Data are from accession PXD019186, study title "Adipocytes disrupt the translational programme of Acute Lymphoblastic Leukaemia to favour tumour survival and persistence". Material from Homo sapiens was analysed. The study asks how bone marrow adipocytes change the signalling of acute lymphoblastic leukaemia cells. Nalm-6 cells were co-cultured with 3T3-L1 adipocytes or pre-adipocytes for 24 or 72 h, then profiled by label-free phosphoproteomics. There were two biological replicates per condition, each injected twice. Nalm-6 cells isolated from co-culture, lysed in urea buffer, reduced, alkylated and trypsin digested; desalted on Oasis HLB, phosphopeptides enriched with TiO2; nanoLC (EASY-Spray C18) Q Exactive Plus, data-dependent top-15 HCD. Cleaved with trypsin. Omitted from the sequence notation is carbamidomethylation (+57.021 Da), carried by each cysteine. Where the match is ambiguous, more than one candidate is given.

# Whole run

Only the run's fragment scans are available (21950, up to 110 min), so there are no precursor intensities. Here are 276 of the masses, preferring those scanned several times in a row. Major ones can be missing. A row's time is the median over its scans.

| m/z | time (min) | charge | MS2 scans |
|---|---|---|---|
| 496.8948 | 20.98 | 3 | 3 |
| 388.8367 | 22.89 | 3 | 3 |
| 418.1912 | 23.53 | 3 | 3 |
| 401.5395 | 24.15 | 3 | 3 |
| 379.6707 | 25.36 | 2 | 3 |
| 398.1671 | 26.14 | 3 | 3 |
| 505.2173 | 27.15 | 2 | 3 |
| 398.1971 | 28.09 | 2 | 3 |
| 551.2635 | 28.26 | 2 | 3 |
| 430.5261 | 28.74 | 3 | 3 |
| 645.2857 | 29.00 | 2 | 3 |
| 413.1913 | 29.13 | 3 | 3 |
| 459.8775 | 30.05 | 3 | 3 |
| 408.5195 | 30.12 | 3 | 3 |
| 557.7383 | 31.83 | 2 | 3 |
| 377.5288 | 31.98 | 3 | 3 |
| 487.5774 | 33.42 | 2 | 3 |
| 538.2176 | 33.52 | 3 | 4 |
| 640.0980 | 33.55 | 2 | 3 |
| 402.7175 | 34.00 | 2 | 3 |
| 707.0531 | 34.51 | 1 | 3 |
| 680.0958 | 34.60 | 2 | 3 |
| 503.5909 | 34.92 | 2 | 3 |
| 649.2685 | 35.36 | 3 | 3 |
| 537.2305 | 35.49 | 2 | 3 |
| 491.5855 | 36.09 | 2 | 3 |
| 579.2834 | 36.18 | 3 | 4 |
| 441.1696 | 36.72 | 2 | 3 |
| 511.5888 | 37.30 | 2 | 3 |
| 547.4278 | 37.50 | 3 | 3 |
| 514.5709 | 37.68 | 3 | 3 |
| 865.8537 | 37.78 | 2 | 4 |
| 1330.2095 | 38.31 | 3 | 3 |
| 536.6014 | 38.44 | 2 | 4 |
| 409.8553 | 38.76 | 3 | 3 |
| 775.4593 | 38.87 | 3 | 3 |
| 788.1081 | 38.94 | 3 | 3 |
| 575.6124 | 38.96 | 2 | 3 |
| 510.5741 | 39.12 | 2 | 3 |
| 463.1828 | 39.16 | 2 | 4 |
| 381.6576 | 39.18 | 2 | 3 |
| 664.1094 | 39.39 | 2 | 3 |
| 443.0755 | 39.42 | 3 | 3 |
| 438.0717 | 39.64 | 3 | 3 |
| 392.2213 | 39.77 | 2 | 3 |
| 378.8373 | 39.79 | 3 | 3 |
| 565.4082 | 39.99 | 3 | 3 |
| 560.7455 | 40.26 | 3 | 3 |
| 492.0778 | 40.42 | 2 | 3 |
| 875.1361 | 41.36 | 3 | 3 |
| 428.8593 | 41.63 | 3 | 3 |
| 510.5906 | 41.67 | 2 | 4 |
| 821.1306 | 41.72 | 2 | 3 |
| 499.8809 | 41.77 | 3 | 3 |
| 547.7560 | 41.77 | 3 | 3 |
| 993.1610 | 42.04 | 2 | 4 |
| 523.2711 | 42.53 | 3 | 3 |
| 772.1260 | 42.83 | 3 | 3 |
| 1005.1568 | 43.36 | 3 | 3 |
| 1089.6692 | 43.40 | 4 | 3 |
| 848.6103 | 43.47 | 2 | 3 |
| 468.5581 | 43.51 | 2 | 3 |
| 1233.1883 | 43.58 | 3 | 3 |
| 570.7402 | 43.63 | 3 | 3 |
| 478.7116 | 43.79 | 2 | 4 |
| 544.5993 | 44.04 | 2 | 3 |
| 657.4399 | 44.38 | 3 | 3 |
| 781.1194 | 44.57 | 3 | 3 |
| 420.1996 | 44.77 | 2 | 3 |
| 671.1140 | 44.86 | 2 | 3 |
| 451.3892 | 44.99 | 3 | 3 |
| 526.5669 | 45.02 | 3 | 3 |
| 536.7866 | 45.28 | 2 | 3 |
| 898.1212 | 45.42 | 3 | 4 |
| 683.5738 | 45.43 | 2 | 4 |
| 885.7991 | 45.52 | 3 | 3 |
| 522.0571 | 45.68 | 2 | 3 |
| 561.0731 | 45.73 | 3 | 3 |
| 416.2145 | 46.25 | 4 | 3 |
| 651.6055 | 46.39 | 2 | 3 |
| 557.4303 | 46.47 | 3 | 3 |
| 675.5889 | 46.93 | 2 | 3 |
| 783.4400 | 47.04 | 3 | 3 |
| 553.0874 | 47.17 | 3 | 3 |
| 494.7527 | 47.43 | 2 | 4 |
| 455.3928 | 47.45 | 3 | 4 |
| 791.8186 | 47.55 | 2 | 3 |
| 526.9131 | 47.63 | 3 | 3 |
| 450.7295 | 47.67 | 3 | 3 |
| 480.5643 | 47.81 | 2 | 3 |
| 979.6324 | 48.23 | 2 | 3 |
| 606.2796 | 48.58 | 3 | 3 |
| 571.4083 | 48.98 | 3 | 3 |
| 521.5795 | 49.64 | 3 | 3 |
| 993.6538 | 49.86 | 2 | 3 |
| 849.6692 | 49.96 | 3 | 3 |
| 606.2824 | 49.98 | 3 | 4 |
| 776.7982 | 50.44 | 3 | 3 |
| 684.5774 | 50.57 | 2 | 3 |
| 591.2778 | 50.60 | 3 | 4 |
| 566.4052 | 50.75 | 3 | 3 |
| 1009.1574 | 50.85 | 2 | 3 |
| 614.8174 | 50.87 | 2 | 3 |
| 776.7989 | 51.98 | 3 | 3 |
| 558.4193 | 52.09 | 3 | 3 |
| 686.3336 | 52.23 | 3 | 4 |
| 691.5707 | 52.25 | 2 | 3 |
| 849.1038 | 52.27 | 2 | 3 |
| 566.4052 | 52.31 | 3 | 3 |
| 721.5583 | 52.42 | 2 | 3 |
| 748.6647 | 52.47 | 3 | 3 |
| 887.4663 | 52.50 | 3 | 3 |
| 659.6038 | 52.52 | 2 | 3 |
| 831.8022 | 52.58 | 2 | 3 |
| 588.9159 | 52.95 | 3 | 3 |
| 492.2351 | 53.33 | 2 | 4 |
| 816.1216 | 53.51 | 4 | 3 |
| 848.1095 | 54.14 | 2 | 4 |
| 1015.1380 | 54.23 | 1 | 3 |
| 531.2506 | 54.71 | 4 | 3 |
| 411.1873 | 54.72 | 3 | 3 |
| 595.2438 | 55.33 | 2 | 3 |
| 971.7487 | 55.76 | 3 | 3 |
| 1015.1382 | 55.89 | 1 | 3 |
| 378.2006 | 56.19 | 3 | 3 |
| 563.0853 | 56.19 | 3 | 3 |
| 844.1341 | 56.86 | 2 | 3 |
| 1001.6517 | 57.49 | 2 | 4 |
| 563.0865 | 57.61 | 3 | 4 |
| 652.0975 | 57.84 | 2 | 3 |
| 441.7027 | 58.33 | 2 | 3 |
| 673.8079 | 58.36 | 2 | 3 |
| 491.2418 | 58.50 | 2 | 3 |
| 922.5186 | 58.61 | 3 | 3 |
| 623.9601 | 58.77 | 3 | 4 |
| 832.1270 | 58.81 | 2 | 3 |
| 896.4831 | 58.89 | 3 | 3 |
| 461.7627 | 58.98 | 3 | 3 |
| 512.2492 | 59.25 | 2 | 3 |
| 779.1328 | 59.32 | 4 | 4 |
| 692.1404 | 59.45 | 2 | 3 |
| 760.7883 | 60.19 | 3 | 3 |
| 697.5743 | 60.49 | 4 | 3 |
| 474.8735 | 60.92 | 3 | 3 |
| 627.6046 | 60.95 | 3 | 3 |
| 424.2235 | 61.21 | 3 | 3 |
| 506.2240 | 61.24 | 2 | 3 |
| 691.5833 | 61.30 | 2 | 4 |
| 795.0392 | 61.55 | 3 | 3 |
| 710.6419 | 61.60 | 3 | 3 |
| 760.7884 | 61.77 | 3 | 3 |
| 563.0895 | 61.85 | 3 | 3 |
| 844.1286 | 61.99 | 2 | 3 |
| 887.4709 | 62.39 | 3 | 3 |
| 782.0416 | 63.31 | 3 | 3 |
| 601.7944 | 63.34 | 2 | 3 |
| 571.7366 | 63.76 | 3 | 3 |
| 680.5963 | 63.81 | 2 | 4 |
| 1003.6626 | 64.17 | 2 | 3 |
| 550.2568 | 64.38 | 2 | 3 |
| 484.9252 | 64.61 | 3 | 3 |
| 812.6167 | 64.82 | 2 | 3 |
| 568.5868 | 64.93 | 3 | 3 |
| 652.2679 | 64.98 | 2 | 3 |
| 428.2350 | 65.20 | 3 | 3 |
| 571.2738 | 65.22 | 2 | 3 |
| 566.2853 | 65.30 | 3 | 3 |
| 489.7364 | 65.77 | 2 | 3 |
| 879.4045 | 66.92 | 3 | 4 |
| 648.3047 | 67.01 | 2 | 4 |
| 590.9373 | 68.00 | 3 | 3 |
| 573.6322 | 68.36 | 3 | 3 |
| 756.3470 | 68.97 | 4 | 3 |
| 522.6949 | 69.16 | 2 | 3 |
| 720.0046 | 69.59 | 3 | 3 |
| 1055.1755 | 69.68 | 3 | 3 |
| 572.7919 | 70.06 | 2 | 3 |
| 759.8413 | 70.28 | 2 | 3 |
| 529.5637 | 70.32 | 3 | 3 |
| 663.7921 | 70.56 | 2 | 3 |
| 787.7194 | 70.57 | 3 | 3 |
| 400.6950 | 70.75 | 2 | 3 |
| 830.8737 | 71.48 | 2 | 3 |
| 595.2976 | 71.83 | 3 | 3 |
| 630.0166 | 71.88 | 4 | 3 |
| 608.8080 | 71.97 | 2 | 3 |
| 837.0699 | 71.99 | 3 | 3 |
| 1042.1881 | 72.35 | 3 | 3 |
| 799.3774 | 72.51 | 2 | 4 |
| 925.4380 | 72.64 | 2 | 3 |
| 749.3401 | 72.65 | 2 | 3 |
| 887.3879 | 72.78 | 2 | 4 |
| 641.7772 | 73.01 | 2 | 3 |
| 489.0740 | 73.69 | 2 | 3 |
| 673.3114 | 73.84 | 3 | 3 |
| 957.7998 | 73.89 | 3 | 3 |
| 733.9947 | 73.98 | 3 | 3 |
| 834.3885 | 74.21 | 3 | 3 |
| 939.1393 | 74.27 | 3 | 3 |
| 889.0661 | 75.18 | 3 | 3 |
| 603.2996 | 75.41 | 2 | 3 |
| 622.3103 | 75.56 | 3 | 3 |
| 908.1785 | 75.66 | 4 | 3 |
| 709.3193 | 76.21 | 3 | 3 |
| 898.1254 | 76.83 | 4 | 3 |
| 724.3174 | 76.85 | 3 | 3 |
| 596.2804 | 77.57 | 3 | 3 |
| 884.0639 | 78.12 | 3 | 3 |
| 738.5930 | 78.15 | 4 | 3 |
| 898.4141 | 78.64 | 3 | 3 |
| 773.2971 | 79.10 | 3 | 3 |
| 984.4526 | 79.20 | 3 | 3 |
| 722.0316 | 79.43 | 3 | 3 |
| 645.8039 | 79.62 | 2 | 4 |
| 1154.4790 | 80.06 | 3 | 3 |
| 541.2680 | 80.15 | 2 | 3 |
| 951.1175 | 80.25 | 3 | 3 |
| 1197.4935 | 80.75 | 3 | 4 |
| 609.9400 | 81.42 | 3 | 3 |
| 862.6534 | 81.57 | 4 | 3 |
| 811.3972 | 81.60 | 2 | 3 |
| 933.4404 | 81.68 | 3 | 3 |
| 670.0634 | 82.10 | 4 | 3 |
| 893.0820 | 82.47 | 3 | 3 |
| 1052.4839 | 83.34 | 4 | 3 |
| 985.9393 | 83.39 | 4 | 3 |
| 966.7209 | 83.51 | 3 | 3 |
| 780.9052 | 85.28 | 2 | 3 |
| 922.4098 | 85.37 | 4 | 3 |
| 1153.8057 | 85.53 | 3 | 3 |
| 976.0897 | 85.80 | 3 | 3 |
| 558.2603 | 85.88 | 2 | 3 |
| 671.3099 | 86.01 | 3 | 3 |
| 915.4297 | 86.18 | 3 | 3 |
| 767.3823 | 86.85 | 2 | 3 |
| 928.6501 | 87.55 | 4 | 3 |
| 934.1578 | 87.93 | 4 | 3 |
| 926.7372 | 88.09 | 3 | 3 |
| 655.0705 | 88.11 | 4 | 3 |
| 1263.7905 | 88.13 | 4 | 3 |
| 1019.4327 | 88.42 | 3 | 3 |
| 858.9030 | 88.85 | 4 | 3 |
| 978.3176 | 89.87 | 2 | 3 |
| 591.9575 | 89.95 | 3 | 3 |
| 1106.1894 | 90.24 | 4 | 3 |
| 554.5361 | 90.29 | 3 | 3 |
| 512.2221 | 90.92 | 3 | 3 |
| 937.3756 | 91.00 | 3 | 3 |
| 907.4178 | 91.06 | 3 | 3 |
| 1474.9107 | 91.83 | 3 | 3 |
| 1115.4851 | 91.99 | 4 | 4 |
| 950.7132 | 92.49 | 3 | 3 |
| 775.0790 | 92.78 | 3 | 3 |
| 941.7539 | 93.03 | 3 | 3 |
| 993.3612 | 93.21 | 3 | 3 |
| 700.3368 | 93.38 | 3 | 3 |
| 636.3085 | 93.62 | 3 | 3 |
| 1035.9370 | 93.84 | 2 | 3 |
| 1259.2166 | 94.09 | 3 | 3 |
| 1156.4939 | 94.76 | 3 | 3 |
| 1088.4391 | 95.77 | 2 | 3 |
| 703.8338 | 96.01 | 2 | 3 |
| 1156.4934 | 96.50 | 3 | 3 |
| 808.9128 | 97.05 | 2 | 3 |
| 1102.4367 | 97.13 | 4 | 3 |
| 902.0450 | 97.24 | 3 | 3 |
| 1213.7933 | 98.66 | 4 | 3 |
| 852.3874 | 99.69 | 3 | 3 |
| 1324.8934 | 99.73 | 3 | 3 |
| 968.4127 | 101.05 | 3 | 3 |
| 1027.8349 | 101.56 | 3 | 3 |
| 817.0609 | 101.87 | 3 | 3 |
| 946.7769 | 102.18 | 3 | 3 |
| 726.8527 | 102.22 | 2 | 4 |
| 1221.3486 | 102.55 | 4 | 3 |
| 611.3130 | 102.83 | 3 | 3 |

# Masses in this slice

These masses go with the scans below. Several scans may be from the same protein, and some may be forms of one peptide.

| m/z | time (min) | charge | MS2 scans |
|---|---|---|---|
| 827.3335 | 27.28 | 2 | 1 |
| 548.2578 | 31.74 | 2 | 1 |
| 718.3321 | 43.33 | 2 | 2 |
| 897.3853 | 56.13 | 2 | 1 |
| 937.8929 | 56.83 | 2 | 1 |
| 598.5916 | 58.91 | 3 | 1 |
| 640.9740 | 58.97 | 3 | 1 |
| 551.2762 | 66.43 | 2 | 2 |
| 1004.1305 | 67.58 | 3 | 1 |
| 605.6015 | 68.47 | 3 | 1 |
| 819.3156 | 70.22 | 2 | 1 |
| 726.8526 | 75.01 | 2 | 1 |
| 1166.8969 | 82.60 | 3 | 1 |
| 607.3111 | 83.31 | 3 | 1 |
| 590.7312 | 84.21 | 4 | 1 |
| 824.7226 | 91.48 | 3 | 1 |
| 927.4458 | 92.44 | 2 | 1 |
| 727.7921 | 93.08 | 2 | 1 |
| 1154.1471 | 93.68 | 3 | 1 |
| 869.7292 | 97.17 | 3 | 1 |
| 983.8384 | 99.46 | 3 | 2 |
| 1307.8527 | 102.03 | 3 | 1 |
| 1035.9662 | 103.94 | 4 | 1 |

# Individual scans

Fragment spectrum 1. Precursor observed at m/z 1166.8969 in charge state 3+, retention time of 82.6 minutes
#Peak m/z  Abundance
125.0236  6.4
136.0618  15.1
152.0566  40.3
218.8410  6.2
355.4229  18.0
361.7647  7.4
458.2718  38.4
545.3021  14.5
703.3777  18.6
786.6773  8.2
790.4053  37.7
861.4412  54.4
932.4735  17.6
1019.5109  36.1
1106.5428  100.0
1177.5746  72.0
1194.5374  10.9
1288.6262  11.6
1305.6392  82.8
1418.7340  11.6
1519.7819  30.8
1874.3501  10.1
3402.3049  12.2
Shortlist: {"INKTS[+79.9663]PVTASDPAGPSYAAATLQASSAASSASPVSR": 0.60, "INKTSPVTAS[+79.9663]DPAGPSYAAATLQASSAASSASPVSR": 0.10, "INKT[+79.9663]SPVTASDPAGPSYAAATLQASSAASSASPVSR": 0.10, "INKTSPVT[+79.9663]ASDPAGPSYAAATLQASSAASSASPVSR": 0.05}
Positional isomers that this scan does not fully resolve.
Fragment annotation (best match): 458.2718 is y4, 545.3021 is y5, 703.3777 is y7, 790.4053 is y8, 861.4412 is y9, 932.4735 is y10, 1019.5109 is y11, 1106.5428 is y12, 1177.5746 is y13, 1305.6392 is y14, 1418.7340 is y15, 1519.7819 is y16, 1194.5374 is b11, 1288.6262 is y14-NH3

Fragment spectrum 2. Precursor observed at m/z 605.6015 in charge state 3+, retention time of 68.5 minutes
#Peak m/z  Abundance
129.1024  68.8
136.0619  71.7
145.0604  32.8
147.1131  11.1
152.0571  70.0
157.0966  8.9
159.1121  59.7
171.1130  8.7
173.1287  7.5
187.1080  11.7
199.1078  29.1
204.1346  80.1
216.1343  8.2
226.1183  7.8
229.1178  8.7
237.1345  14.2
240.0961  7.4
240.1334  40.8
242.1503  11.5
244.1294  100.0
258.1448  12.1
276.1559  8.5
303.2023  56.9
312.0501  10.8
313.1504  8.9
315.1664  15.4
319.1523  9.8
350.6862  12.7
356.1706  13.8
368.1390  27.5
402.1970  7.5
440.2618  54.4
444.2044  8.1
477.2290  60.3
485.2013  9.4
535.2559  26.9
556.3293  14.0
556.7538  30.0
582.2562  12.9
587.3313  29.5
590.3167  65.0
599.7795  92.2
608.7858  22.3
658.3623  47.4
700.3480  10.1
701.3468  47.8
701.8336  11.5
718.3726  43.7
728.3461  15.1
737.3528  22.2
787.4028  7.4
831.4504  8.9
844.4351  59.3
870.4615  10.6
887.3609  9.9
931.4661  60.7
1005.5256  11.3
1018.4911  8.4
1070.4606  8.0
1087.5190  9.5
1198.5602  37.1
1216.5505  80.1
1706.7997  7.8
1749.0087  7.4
Shortlist: {"SGVASVES[+79.9663]SSGEAFHVGK": 0.85, "SGVASVESS[+79.9663]SGEAFHVGK": 0.10}
Positional isomers that this scan does not fully resolve.
Fragment annotation (best match): 147.1131 is y1, 204.1346 is y2, 303.2023 is y3, 440.2618 is y4, 587.3313 is y5, 658.3623 is y6, 787.4028 is y7, 844.4351 is y8, 931.4661 is y9, 1018.4911 is y10, 145.0604 is b2, 244.1294 is b3, 315.1664 is b4, 402.1970 is b5, 129.1024 is y1-H2O, 187.1080 is y2-NH3, 1087.5190 is y11-H3PO4, 1216.5505 is y12-H3PO4, 608.7858 is y12-H3PO4^2, 701.8336 is y14-H3PO4^2, 737.3528 is y15-H3PO4^2, 226.1183 is b3-H2O, 216.1343 is a3, 157.0966 is int(GV), 171.1130 is int(VA), 229.1178 is int(VE), 237.1345 is int(HV), 240.1334 is int(VAS-H2O), 258.1448 is int(VAS), 356.1706 is int(AFH)

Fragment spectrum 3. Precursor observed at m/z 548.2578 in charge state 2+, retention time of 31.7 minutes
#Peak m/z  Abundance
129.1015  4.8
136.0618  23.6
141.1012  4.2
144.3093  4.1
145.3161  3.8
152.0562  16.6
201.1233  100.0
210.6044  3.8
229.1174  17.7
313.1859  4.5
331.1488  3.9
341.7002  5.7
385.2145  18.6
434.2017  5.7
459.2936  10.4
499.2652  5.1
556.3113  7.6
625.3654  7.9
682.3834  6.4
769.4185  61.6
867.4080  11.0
Shortlist: {"DISGPS[+79.9663]PSKK": 0.90}
Fragment annotation: 459.2936 is y4, 867.4080 is y8, 434.2017 is y8^2, 229.1174 is b2, 129.1015 is y1-H2O, 625.3654 is y6-H3PO4, 313.1859 is y6-H3PO4^2, 682.3834 is y7-H3PO4, 341.7002 is y7-H3PO4^2, 769.4185 is y8-H3PO4, 385.2145 is y8-H3PO4^2, 201.1233 is a2, 499.2652 is p-H3PO4^2

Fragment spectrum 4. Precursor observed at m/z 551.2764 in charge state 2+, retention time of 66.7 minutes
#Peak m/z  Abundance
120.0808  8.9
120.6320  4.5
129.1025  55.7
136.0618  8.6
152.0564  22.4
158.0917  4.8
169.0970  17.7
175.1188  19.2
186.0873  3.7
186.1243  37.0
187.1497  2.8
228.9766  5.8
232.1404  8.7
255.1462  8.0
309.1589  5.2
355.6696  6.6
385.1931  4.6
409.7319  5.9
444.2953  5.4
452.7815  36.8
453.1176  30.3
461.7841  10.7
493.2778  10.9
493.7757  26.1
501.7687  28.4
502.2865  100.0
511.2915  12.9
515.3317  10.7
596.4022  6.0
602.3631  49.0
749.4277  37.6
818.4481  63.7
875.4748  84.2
Shortlist: {"KGS[+79.9663]FSALVGR": 0.99}
Fragment annotation: 175.1188 is y1, 232.1404 is y2, 444.2953 is y4, 515.3317 is y5, 602.3631 is y6, 749.4277 is y7, 186.1243 is b2, 158.0917 is y1-NH3, 818.4481 is y8-H3PO4, 409.7319 is y8-H3PO4^2, 875.4748 is y9-H3PO4, 169.0970 is b2-NH3, 255.1462 is b3-H3PO4, 502.2865 is p-H3PO4^2, 120.0808 is immonium F

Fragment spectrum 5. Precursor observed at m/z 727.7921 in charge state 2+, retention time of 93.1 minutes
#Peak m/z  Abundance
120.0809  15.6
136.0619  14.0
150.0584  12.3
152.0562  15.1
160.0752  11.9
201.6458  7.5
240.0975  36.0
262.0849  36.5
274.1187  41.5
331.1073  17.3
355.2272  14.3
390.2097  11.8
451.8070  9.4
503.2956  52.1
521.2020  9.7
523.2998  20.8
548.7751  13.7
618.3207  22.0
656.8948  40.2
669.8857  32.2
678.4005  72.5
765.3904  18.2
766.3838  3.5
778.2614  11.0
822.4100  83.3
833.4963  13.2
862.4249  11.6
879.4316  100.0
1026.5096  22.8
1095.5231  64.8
Shortlist: {"TCS[+79.9663]FGGFDLTNR": 0.99}
Fragment annotation: 390.2097 is y3, 503.2956 is y4, 618.3207 is y5, 765.3904 is y6, 822.4100 is y7, 879.4316 is y8, 1026.5096 is y9, 262.0849 is b2, 1095.5231 is y10-H3PO4, 331.1073 is b3-H3PO4, 120.0809 is immonium F

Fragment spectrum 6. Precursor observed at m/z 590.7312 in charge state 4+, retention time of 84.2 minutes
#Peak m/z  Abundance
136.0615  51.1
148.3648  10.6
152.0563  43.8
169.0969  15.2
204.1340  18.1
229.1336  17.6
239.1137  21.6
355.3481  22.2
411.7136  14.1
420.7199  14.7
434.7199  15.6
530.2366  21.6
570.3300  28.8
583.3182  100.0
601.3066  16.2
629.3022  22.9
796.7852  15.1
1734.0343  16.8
Shortlist: {"HTFSGVAS[+79.9663]VES[+79.9663]SS[+79.9663]GEAFHVGK": 0.30, "HTFSGVAS[+79.9663]VES[+79.9663]S[+79.9663]SGEAFHVGK": 0.25, "HTFSGVAS[+79.9663]VESS[+79.9663]S[+79.9663]GEAFHVGK": 0.25, "HTFSGVASVES[+79.9663]S[+79.9663]S[+79.9663]GEAFHVGK": 0.05}
Positional isomers that this scan does not fully resolve.
Fragment annotation (best match): 204.1340 is y2, 239.1137 is b2, 530.2366 is b5, 629.3022 is b6, 434.7199 is b9-H3PO4^2, 601.3066 is a6

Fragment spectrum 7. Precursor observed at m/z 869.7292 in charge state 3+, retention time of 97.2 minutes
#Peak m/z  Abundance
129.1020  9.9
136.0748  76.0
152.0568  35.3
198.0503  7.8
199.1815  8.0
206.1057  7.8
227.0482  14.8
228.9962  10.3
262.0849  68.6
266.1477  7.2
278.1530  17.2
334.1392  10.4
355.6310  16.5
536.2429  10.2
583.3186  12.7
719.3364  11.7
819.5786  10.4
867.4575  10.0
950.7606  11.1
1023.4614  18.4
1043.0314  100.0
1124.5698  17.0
Shortlist: {"TCYPLESRPSLS[+79.9663]LGTITDEEMK": 0.25, "TCYPLESRPS[+79.9663]LSLGTITDEEMK": 0.20, "TCYPLES[+79.9663]RPSLSLGTITDEEMK": 0.15}
Positional isomers that this scan does not fully resolve.
Fragment annotation (best match): 278.1530 is y2, 536.2429 is y4, 1023.4614 is y9, 262.0849 is b2, 129.1020 is y1-H2O, 1043.0314 is y19-H3PO4^2, 1124.5698 is y20-H3PO4^2, 583.3186 is int(PLESR), 136.0748 is immonium Y

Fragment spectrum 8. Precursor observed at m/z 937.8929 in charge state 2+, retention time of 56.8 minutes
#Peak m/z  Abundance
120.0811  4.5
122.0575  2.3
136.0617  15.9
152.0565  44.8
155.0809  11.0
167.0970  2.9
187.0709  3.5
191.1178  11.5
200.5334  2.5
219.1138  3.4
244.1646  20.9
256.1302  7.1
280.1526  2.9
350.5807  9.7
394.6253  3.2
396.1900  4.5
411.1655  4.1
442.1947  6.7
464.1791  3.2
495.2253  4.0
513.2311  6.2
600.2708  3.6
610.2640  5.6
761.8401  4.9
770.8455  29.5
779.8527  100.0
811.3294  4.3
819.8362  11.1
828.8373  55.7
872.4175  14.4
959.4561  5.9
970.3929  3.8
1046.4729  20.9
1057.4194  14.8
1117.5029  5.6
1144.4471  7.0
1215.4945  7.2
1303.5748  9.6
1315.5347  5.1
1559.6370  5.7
Shortlist: {"AFPGTGEASSGSTDAQS[+79.9663]PK": 0.99}
Fragment annotation: 244.1646 is y2, 411.1655 is y3, 610.2640 is y5, 970.3929 is y9, 1057.4194 is y10, 1144.4471 is y11, 1215.4945 is y12, 1559.6370 is y16, 828.8373 is y17^2, 219.1138 is b2, 872.4175 is y9-H3PO4, 959.4561 is y10-H3PO4, 1046.4729 is y11-H3PO4, 1117.5029 is y12-H3PO4, 1303.5748 is y14-H3PO4, 779.8527 is y17-H3PO4^2, 819.8362 is y17-H2O^2, 191.1178 is a2, 155.0809 is int(PG), 187.0709 is int(GE), 256.1302 is int(PGT), 442.1947 is int(PGTGE), 513.2311 is int(PGTGEA), 120.0811 is immonium F

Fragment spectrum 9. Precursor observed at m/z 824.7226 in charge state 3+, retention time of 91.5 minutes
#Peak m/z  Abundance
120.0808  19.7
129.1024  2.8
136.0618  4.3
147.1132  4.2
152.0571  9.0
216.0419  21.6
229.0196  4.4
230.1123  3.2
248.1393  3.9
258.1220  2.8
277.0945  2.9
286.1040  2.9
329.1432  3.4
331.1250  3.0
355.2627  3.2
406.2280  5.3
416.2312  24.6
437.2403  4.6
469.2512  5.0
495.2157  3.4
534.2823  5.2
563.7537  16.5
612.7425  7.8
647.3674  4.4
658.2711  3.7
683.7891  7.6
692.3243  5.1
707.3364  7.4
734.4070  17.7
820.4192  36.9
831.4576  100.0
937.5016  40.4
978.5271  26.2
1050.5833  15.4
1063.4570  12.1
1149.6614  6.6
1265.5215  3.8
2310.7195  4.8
Shortlist: {"TPQGPPEIY[+79.9663]SDTQFPSLQSTAK": 0.65, "TPQGPPEIYS[+79.9663]DTQFPSLQSTAK": 0.15}
Positional isomers that this scan does not fully resolve.
Fragment annotation (best match): 147.1132 is y1, 406.2280 is y4, 534.2823 is y5, 647.3674 is y6, 734.4070 is y7, 831.4576 is y8, 416.2312 is y8^2, 978.5271 is y9, 707.3364 is b7, 820.4192 is b8, 1063.4570 is b9, 1265.5215 is b11, 129.1024 is y1-H2O, 230.1123 is int(TQ), 437.2403 is int(PPEI), 120.0808 is immonium F, 216.0419 is immonium Y(ph)

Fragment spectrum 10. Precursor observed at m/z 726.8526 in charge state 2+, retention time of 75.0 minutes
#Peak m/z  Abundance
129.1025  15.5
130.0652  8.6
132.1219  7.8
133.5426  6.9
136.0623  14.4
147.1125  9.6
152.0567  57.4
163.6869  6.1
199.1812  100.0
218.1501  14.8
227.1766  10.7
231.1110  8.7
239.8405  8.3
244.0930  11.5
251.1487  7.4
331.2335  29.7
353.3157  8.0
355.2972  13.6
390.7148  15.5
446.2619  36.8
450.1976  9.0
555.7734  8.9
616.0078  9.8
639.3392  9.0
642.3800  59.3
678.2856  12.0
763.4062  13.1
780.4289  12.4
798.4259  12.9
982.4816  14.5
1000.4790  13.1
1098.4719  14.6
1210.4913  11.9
Shortlist: {"LLQDSSS[+79.9663]PVDLAK": 0.65, "LLQDSS[+79.9663]SPVDLAK": 0.30, "LLQDS[+79.9663]SSPVDLAK": 0.05}
Positional isomers that this scan does not fully resolve.
Fragment annotation (best match): 147.1125 is y1, 218.1501 is y2, 331.2335 is y3, 446.2619 is y4, 642.3800 is y6, 1098.4719 is y10, 227.1766 is b2, 129.1025 is y1-H2O, 798.4259 is y8-H3PO4, 199.1812 is a2, 244.0930 is int(QD)

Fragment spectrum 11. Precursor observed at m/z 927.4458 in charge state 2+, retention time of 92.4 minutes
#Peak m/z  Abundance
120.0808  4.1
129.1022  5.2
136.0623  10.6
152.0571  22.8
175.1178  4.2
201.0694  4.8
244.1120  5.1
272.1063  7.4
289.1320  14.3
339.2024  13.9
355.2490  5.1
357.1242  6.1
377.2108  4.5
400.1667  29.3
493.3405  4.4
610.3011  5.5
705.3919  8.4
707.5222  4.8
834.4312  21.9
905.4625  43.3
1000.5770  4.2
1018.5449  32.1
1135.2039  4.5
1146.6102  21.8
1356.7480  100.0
Shortlist: {"AS[+79.9663]MQPIQIAEGTGITTR": 0.99}
Fragment annotation: 175.1178 is y1, 377.2108 is y3, 705.3919 is y7, 834.4312 is y8, 905.4625 is y9, 1018.5449 is y10, 1146.6102 is y11, 1356.7480 is y13, 272.1063 is b3-H3PO4, 400.1667 is b4-H3PO4, 610.3011 is b6-H3PO4, 339.2024 is int(QPI)

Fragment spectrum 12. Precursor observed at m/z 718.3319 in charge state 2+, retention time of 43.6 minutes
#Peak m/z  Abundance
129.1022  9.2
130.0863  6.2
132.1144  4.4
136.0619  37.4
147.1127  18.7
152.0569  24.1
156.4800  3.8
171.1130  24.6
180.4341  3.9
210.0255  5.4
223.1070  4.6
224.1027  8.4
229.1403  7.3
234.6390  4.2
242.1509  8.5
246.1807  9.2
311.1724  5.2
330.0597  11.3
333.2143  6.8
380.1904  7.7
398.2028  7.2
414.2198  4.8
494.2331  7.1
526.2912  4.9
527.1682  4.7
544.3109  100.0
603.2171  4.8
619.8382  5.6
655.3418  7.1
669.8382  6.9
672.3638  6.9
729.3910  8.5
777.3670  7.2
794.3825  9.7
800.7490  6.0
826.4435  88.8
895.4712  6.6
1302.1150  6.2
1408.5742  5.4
Shortlist: {"LGASNS[+79.9663]PGQPNSVK": 0.90, "LGAS[+79.9663]NSPGQPNSVK": 0.05}
Positional isomers that this scan does not fully resolve.
Fragment annotation (best match): 147.1127 is y1, 246.1807 is y2, 333.2143 is y3, 544.3109 is y5, 672.3638 is y6, 729.3910 is y7, 826.4435 is y8, 171.1130 is b2, 242.1509 is b3, 129.1022 is y1-H2O, 130.0863 is y1-NH3, 655.3418 is y6-NH3, 895.4712 is y9-H3PO4, 311.1724 is b4-H2O, 794.3825 is b9-H3PO4, 380.1904 is int(PGQP), 398.2028 is int(PNSV), 494.2331 is int(PGQPN)

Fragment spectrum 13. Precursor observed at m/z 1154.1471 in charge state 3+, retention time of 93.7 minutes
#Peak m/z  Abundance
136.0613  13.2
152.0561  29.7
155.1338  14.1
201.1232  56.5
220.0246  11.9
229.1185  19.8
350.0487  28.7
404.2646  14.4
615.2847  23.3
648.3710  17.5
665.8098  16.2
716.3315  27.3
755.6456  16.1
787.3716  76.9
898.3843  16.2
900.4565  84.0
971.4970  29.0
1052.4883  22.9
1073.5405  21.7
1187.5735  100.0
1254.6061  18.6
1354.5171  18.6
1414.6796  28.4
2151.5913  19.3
Shortlist: {"DISEGGES[+79.9663]PVVQS[+79.9663]DEEEVQVDTALATSHTDR": 0.60, "DIS[+79.9663]EGGESPVVQS[+79.9663]DEEEVQVDTALATSHTDR": 0.20, "DIS[+79.9663]EGGES[+79.9663]PVVQSDEEEVQVDTALATSHTDR": 0.10}
Positional isomers that this scan does not fully resolve.
Fragment annotation (best match): 615.2847 is y5, 716.3315 is y6, 787.3716 is y7, 900.4565 is y8, 971.4970 is y9, 1187.5735 is y11, 1414.6796 is y13, 229.1185 is b2, 1254.6061 is y23-H3PO4^2, 1052.4883 is b11-H3PO4, 201.1232 is a2

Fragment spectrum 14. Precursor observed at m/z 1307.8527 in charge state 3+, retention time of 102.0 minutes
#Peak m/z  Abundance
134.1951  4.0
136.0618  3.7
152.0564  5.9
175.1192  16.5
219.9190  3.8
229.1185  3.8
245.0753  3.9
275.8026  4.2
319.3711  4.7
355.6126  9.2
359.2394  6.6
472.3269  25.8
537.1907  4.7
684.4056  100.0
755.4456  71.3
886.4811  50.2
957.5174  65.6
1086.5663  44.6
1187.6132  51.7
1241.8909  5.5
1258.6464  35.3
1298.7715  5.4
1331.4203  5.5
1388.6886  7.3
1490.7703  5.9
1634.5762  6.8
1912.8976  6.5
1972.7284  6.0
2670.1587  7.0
Shortlist: {"IDEPST[+79.9663]PYHSMMGDDEDACSDTEATEAMAPDILAR": 0.35, "IDEPS[+79.9663]TPYHSMMGDDEDACSDTEATEAMAPDILAR": 0.25, "IDEPSTPYHS[+79.9663]MMGDDEDACSDTEATEAMAPDILAR": 0.15, "IDEPSTPYHSMMGDDEDACS[+79.9663]DTEATEAMAPDILAR": 0.10}
Positional isomers that this scan does not fully resolve.
Fragment annotation (best match): 175.1192 is y1, 359.2394 is y3, 472.3269 is y4, 684.4056 is y6, 755.4456 is y7, 886.4811 is y8, 957.5174 is y9, 1086.5663 is y10, 1187.6132 is y11, 1258.6464 is y12, 229.1185 is b2, 245.0753 is int(DE)

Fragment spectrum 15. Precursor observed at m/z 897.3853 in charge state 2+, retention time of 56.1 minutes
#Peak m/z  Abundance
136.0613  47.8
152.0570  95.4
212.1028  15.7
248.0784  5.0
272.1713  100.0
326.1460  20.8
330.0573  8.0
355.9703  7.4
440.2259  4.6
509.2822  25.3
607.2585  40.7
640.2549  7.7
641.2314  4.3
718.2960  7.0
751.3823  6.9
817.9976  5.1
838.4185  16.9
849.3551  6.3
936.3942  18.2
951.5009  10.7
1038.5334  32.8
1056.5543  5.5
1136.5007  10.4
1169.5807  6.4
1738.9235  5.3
Shortlist: {"NSPNNMSLSNQPGT[+79.9663]PR": 0.90}
Fragment annotation: 272.1713 is y2, 607.2585 is y5, 849.3551 is y7, 936.3942 is y8, 1136.5007 is y10, 509.2822 is y5-H3PO4, 718.2960 is y6-NH3, 751.3823 is y7-H3PO4, 838.4185 is y8-H3PO4, 951.5009 is y9-H3PO4, 1038.5334 is y10-H3PO4, 1169.5807 is y11-H3PO4, 640.2549 is b6-H2O, 641.2314 is b6-NH3, 212.1028 is int(PN), 326.1460 is int(PNN)

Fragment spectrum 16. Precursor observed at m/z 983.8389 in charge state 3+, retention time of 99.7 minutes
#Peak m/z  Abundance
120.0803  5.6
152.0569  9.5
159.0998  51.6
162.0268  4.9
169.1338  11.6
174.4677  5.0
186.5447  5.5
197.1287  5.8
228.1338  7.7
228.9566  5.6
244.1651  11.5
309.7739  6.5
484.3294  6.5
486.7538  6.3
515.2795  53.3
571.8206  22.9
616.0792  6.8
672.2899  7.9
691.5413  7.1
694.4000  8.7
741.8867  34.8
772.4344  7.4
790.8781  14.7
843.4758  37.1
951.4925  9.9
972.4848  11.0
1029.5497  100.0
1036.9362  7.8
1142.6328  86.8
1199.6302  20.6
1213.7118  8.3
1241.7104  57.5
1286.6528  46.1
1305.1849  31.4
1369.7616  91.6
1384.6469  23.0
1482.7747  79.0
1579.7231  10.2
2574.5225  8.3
Shortlist: {"LIRPEYAWIVQPVSGAVYDRPGAS[+79.9663]PK": 0.90}
Fragment annotation: 244.1651 is y2, 790.8781 is y15^2, 772.4344 is b6, 843.4758 is b7, 1029.5497 is b8, 515.2795 is b8^2, 1142.6328 is b9, 571.8206 is b9^2, 1241.7104 is b10, 1369.7616 is b11, 694.4000 is y7-H3PO4, 972.4848 is y9-H3PO4, 1286.6528 is y13-H3PO4, 1482.7747 is y15-H3PO4, 741.8867 is y15-H3PO4^2, 1213.7118 is a10, 169.1338 is int(PV-CO), 197.1287 is int(PV), 228.1338 is int(VQ)

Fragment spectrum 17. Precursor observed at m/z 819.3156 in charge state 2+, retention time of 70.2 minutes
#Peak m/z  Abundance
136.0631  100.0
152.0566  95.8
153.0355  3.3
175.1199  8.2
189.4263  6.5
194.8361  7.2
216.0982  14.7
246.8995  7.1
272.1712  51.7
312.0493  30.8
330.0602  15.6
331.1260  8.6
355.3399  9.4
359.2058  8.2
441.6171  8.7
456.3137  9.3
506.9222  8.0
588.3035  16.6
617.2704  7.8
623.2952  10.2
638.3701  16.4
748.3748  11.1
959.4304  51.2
Shortlist: {"SQDSYPGS[+79.9663]PSLS[+79.9663]PR": 0.50, "SQDSYPGS[+79.9663]PS[+79.9663]LSPR": 0.40}
Positional isomers that this scan does not fully resolve.
Fragment annotation (best match): 175.1199 is y1, 272.1712 is y2, 216.0982 is b2, 331.1260 is b3, 638.3701 is y6-H3PO4, 959.4304 is y9-H3PO4

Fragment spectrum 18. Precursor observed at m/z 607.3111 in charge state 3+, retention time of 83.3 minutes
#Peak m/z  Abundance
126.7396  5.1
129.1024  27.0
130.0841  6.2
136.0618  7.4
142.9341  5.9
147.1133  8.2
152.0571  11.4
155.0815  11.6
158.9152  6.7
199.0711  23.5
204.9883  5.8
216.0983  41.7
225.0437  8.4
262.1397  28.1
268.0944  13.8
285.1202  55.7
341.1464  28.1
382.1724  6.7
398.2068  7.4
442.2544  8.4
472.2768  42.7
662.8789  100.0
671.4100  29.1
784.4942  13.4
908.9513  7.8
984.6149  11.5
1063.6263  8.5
Shortlist: {"SQS[+79.9663]LPGADSLLAKPIDK": 0.99}
Fragment annotation: 147.1133 is y1, 262.1397 is y2, 472.2768 is y4, 671.4100 is y6, 784.4942 is y7, 984.6149 is y9, 662.8789 is y13^2, 216.0983 is b2, 129.1024 is y1-H2O, 130.0841 is y1-NH3, 199.0711 is b2-NH3, 285.1202 is b3-H3PO4, 398.2068 is b4-H3PO4, 155.0815 is int(PG), 341.1464 is int(PGAD)

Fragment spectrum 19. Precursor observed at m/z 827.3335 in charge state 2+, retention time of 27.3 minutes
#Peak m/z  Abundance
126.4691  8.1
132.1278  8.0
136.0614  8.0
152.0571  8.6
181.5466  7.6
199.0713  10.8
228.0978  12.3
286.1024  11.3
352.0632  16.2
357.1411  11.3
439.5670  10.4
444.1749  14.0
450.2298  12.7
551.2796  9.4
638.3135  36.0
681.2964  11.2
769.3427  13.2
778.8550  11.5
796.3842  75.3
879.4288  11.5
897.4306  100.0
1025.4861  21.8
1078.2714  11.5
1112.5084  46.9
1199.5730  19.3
Shortlist: {"TGS[+79.9663]ESSQTGTSTTSSR": 0.65, "T[+79.9663]GSESSQTGTSTTSSR": 0.30}
Positional isomers that this scan does not fully resolve.
Fragment annotation (best match): 450.2298 is y4, 551.2796 is y5, 638.3135 is y6, 796.3842 is y8, 897.4306 is y9, 1025.4861 is y10, 1112.5084 is y11, 1199.5730 is y12, 879.4288 is y9-H2O, 228.0978 is b3-H3PO4, 357.1411 is b4-H3PO4, 444.1749 is b5-H3PO4

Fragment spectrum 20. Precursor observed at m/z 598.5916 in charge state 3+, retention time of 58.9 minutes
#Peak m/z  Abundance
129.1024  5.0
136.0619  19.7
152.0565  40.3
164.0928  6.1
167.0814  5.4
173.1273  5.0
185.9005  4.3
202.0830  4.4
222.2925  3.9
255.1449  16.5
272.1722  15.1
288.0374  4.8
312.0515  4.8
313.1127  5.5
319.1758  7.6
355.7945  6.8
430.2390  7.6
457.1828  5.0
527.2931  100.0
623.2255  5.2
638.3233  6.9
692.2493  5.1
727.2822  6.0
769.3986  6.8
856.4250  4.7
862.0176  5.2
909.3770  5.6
Shortlist: {"NSPNNMS[+79.9663]LSNQPGTPR": 0.55, "NS[+79.9663]PNNMSLSNQPGTPR": 0.30, "NSPNNMSLS[+79.9663]NQPGTPR": 0.05}
Positional isomers that this scan does not fully resolve.
Fragment annotation (best match): 272.1722 is y2, 430.2390 is y4, 527.2931 is y5, 769.3986 is y7, 856.4250 is y8, 202.0830 is b2, 255.1449 is y2-NH3, 638.3233 is y6-NH3, 319.1758 is y6-H2O^2, 727.2822 is b7-H3PO4, 457.1828 is int(PNNM)

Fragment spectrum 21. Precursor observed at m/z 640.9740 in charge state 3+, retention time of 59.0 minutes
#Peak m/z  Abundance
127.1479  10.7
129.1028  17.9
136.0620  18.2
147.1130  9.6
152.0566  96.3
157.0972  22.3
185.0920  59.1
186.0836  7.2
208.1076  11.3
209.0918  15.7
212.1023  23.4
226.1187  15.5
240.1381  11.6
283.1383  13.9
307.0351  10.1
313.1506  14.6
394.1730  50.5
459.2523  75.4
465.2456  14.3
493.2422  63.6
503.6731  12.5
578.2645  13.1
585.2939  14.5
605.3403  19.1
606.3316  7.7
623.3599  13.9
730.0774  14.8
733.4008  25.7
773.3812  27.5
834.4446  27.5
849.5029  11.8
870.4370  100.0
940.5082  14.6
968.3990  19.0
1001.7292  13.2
Shortlist: {"QPGQVIGATTPSTGS[+79.9663]PTNK": 0.85}
Fragment annotation: 147.1130 is y1, 459.2523 is y4, 968.3990 is y9, 226.1187 is b2, 283.1383 is b3, 623.3599 is b6, 129.1028 is y1-H2O, 585.2939 is y6-H3PO4, 773.3812 is y8-H3PO4, 870.4370 is y9-H3PO4, 208.1076 is b2-H2O, 209.0918 is b2-NH3, 394.1730 is b4-NH3, 493.2422 is b5-NH3, 605.3403 is b6-H2O, 606.3316 is b6-NH3, 733.4008 is b8-H2O, 834.4446 is b9-H2O, 157.0972 is int(PS-CO), 185.0920 is int(PS), 313.1506 is int(PTN)

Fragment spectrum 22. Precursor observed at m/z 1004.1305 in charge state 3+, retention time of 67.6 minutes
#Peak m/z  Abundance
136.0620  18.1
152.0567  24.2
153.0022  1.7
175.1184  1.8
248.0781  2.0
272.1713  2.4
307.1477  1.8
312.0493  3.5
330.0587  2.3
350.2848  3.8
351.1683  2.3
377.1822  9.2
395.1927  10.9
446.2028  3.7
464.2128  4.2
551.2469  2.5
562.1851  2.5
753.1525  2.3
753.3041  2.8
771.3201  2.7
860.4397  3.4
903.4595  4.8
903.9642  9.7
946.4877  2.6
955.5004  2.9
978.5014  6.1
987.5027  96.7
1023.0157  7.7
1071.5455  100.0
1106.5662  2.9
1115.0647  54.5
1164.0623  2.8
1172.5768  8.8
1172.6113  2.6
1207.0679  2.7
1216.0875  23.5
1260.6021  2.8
Shortlist: {"[-17.0265]-QLS[+79.9663]TSSDSPAPASSSSQVTASTSQQPVRR": 0.50, "[-17.0265]-QLSTS[+79.9663]SDSPAPASSSSQVTASTSQQPVRR": 0.20, "[-17.0265]-QLST[+79.9663]SSDSPAPASSSSQVTASTSQQPVRR": 0.15}
Positional isomers that this scan does not fully resolve.
Fragment annotation (best match): 175.1184 is y1, 903.4595 is y17^2, 987.5027 is y19^2, 1023.0157 is y20^2, 1071.5455 is y21^2, 1115.0647 is y22^2, 1172.5768 is y23^2, 1216.0875 is y24^2, 978.5014 is y19-H2O^2, 1164.0623 is y23-NH3^2, 395.1927 is b4-H3PO4, 562.1851 is b5-H2O, 771.3201 is b8-H3PO4, 903.9642 is y17^2 iso1

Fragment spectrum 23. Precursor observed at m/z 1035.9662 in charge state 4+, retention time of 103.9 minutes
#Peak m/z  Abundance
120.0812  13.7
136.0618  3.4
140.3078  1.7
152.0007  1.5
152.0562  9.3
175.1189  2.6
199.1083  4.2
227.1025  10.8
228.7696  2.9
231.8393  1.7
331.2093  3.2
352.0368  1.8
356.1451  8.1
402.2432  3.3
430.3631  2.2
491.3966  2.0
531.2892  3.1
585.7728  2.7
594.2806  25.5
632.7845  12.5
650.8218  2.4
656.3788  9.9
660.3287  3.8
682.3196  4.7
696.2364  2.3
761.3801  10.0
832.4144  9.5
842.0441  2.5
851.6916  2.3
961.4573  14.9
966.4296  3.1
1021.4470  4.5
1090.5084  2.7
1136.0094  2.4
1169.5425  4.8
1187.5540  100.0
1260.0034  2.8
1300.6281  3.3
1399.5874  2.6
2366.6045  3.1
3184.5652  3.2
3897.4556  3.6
Shortlist: {"AAPPPPALT[+79.9663]PDSQTVDSSCKT[+79.9663]PEVSFLPEEATEEAGVR": 0.20, "AAPPPPALT[+79.9663]PDSQTVDSS[+79.9663]CKTPEVSFLPEEATEEAGVR": 0.05, "AAPPPPALT[+79.9663]PDSQTVDS[+79.9663]SCKTPEVSFLPEEATEEAGVR": 0.05, "AAPPPPALT[+79.9663]PDS[+79.9663]QTVDSSCKTPEVSFLPEEATEEAGVR": 0.05}
Positional isomers that this scan does not fully resolve.
Fragment annotation (best match): 175.1189 is y1, 331.2093 is y3, 402.2432 is y4, 660.3287 is y6, 761.3801 is y7, 832.4144 is y8, 961.4573 is y9, 1090.5084 is y10, 1187.5540 is y11, 594.2806 is y11^2, 1300.6281 is y12, 650.8218 is y12^2, 531.2892 is b6, 1169.5425 is y11-H2O, 585.7728 is y11-NH3^2, 199.1083 is int(PE-CO), 227.1025 is int(PE), 356.1451 is int(PEE), 120.0812 is immonium F

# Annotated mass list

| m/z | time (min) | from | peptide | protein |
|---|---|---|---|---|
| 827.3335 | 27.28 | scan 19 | TGS[+79.9663]ESSQTGTSTTSSR (site uncertain) | EIF4B |
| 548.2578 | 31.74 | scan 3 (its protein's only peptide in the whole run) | DISGPS[+79.9663]PSKK | APIP (rests on one peptide) |
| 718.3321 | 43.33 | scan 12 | LGASNS[+79.9663]PGQPNSVK (site uncertain) | RBM25 |
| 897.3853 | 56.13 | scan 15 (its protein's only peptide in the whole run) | NSPNNMSLSNQPGT[+79.9663]PR | SSBP2 (rests on one peptide) |
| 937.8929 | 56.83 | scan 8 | AFPGTGEASSGSTDAQS[+79.9663]PK | DOK3 |
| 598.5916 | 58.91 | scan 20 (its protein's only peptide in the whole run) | NSPNNMS[+79.9663]LSNQPGTPR (site uncertain) | SSBP2 (rests on one peptide) |
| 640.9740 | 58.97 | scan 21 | QPGQVIGATTPSTGS[+79.9663]PTNK | YEATS2 |
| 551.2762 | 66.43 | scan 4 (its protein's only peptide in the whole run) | KGS[+79.9663]FSALVGR | CUL4A (rests on one peptide) |
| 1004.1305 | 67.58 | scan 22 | [-17.0265]-QLS[+79.9663]TSSDSPAPASSSSQVTASTSQQPVRR (site uncertain) | KANSL1 |
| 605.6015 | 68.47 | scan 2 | SGVASVES[+79.9663]SSGEAFHVGK (site uncertain) | AHSG of Bos taurus, a contaminant |
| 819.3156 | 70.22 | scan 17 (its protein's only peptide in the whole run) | SQDSYPGS[+79.9663]PSLS[+79.9663]PR (site uncertain) | RANBP10 (rests on one peptide) |
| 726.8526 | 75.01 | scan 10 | LLQDSSS[+79.9663]PVDLAK (site uncertain) | NCOA2 |
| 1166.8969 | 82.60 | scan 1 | INKTS[+79.9663]PVTASDPAGPSYAAATLQASSAASSASPVSR (site uncertain) | XRCC1 |
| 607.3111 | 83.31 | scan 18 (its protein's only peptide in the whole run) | SQS[+79.9663]LPGADSLLAKPIDK | TRRAP (rests on one peptide) |
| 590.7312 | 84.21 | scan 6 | HTFSGVAS[+79.9663]VES[+79.9663]SS[+79.9663]GEAFHVGK (site uncertain) | AHSG of Bos taurus, a contaminant |
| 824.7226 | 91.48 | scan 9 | TPQGPPEIY[+79.9663]SDTQFPSLQSTAK (site uncertain) | CDV3 |
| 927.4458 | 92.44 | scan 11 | AS[+79.9663]MQPIQIAEGTGITTR | NUMA1 |
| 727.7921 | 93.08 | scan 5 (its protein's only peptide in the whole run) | TCS[+79.9663]FGGFDLTNR | SASH1 (rests on one peptide) |
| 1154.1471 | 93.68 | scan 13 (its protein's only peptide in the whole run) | DISEGGES[+79.9663]PVVQS[+79.9663]DEEEVQVDTALATSHTDR (site uncertain) | DTNBP1 (rests on one peptide) |
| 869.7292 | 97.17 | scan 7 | TCYPLESRPSLS[+79.9663]LGTITDEEMK (only a guess) | NUMA1, if the peptide is right |
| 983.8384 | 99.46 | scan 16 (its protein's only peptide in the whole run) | LIRPEYAWIVQPVSGAVYDRPGAS[+79.9663]PK | NUP160 (rests on one peptide) |
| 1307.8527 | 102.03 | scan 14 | IDEPST[+79.9663]PYHSMMGDDEDACSDTEATEAMAPDILAR (site uncertain) | PPP1R2 |
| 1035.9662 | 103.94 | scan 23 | AAPPPPALT[+79.9663]PDSQTVDSSCKT[+79.9663]PEVSFLPEEATEEAGVR (only a guess) | SCAF1, if the peptide is right |

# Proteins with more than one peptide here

- Scans 2 and 6: 2 peptides of Alpha-2-HS-glycoprotein (AHSG, P12763, Bos taurus), a common contaminant. These scans cover residues 313-333 of its 359 residues.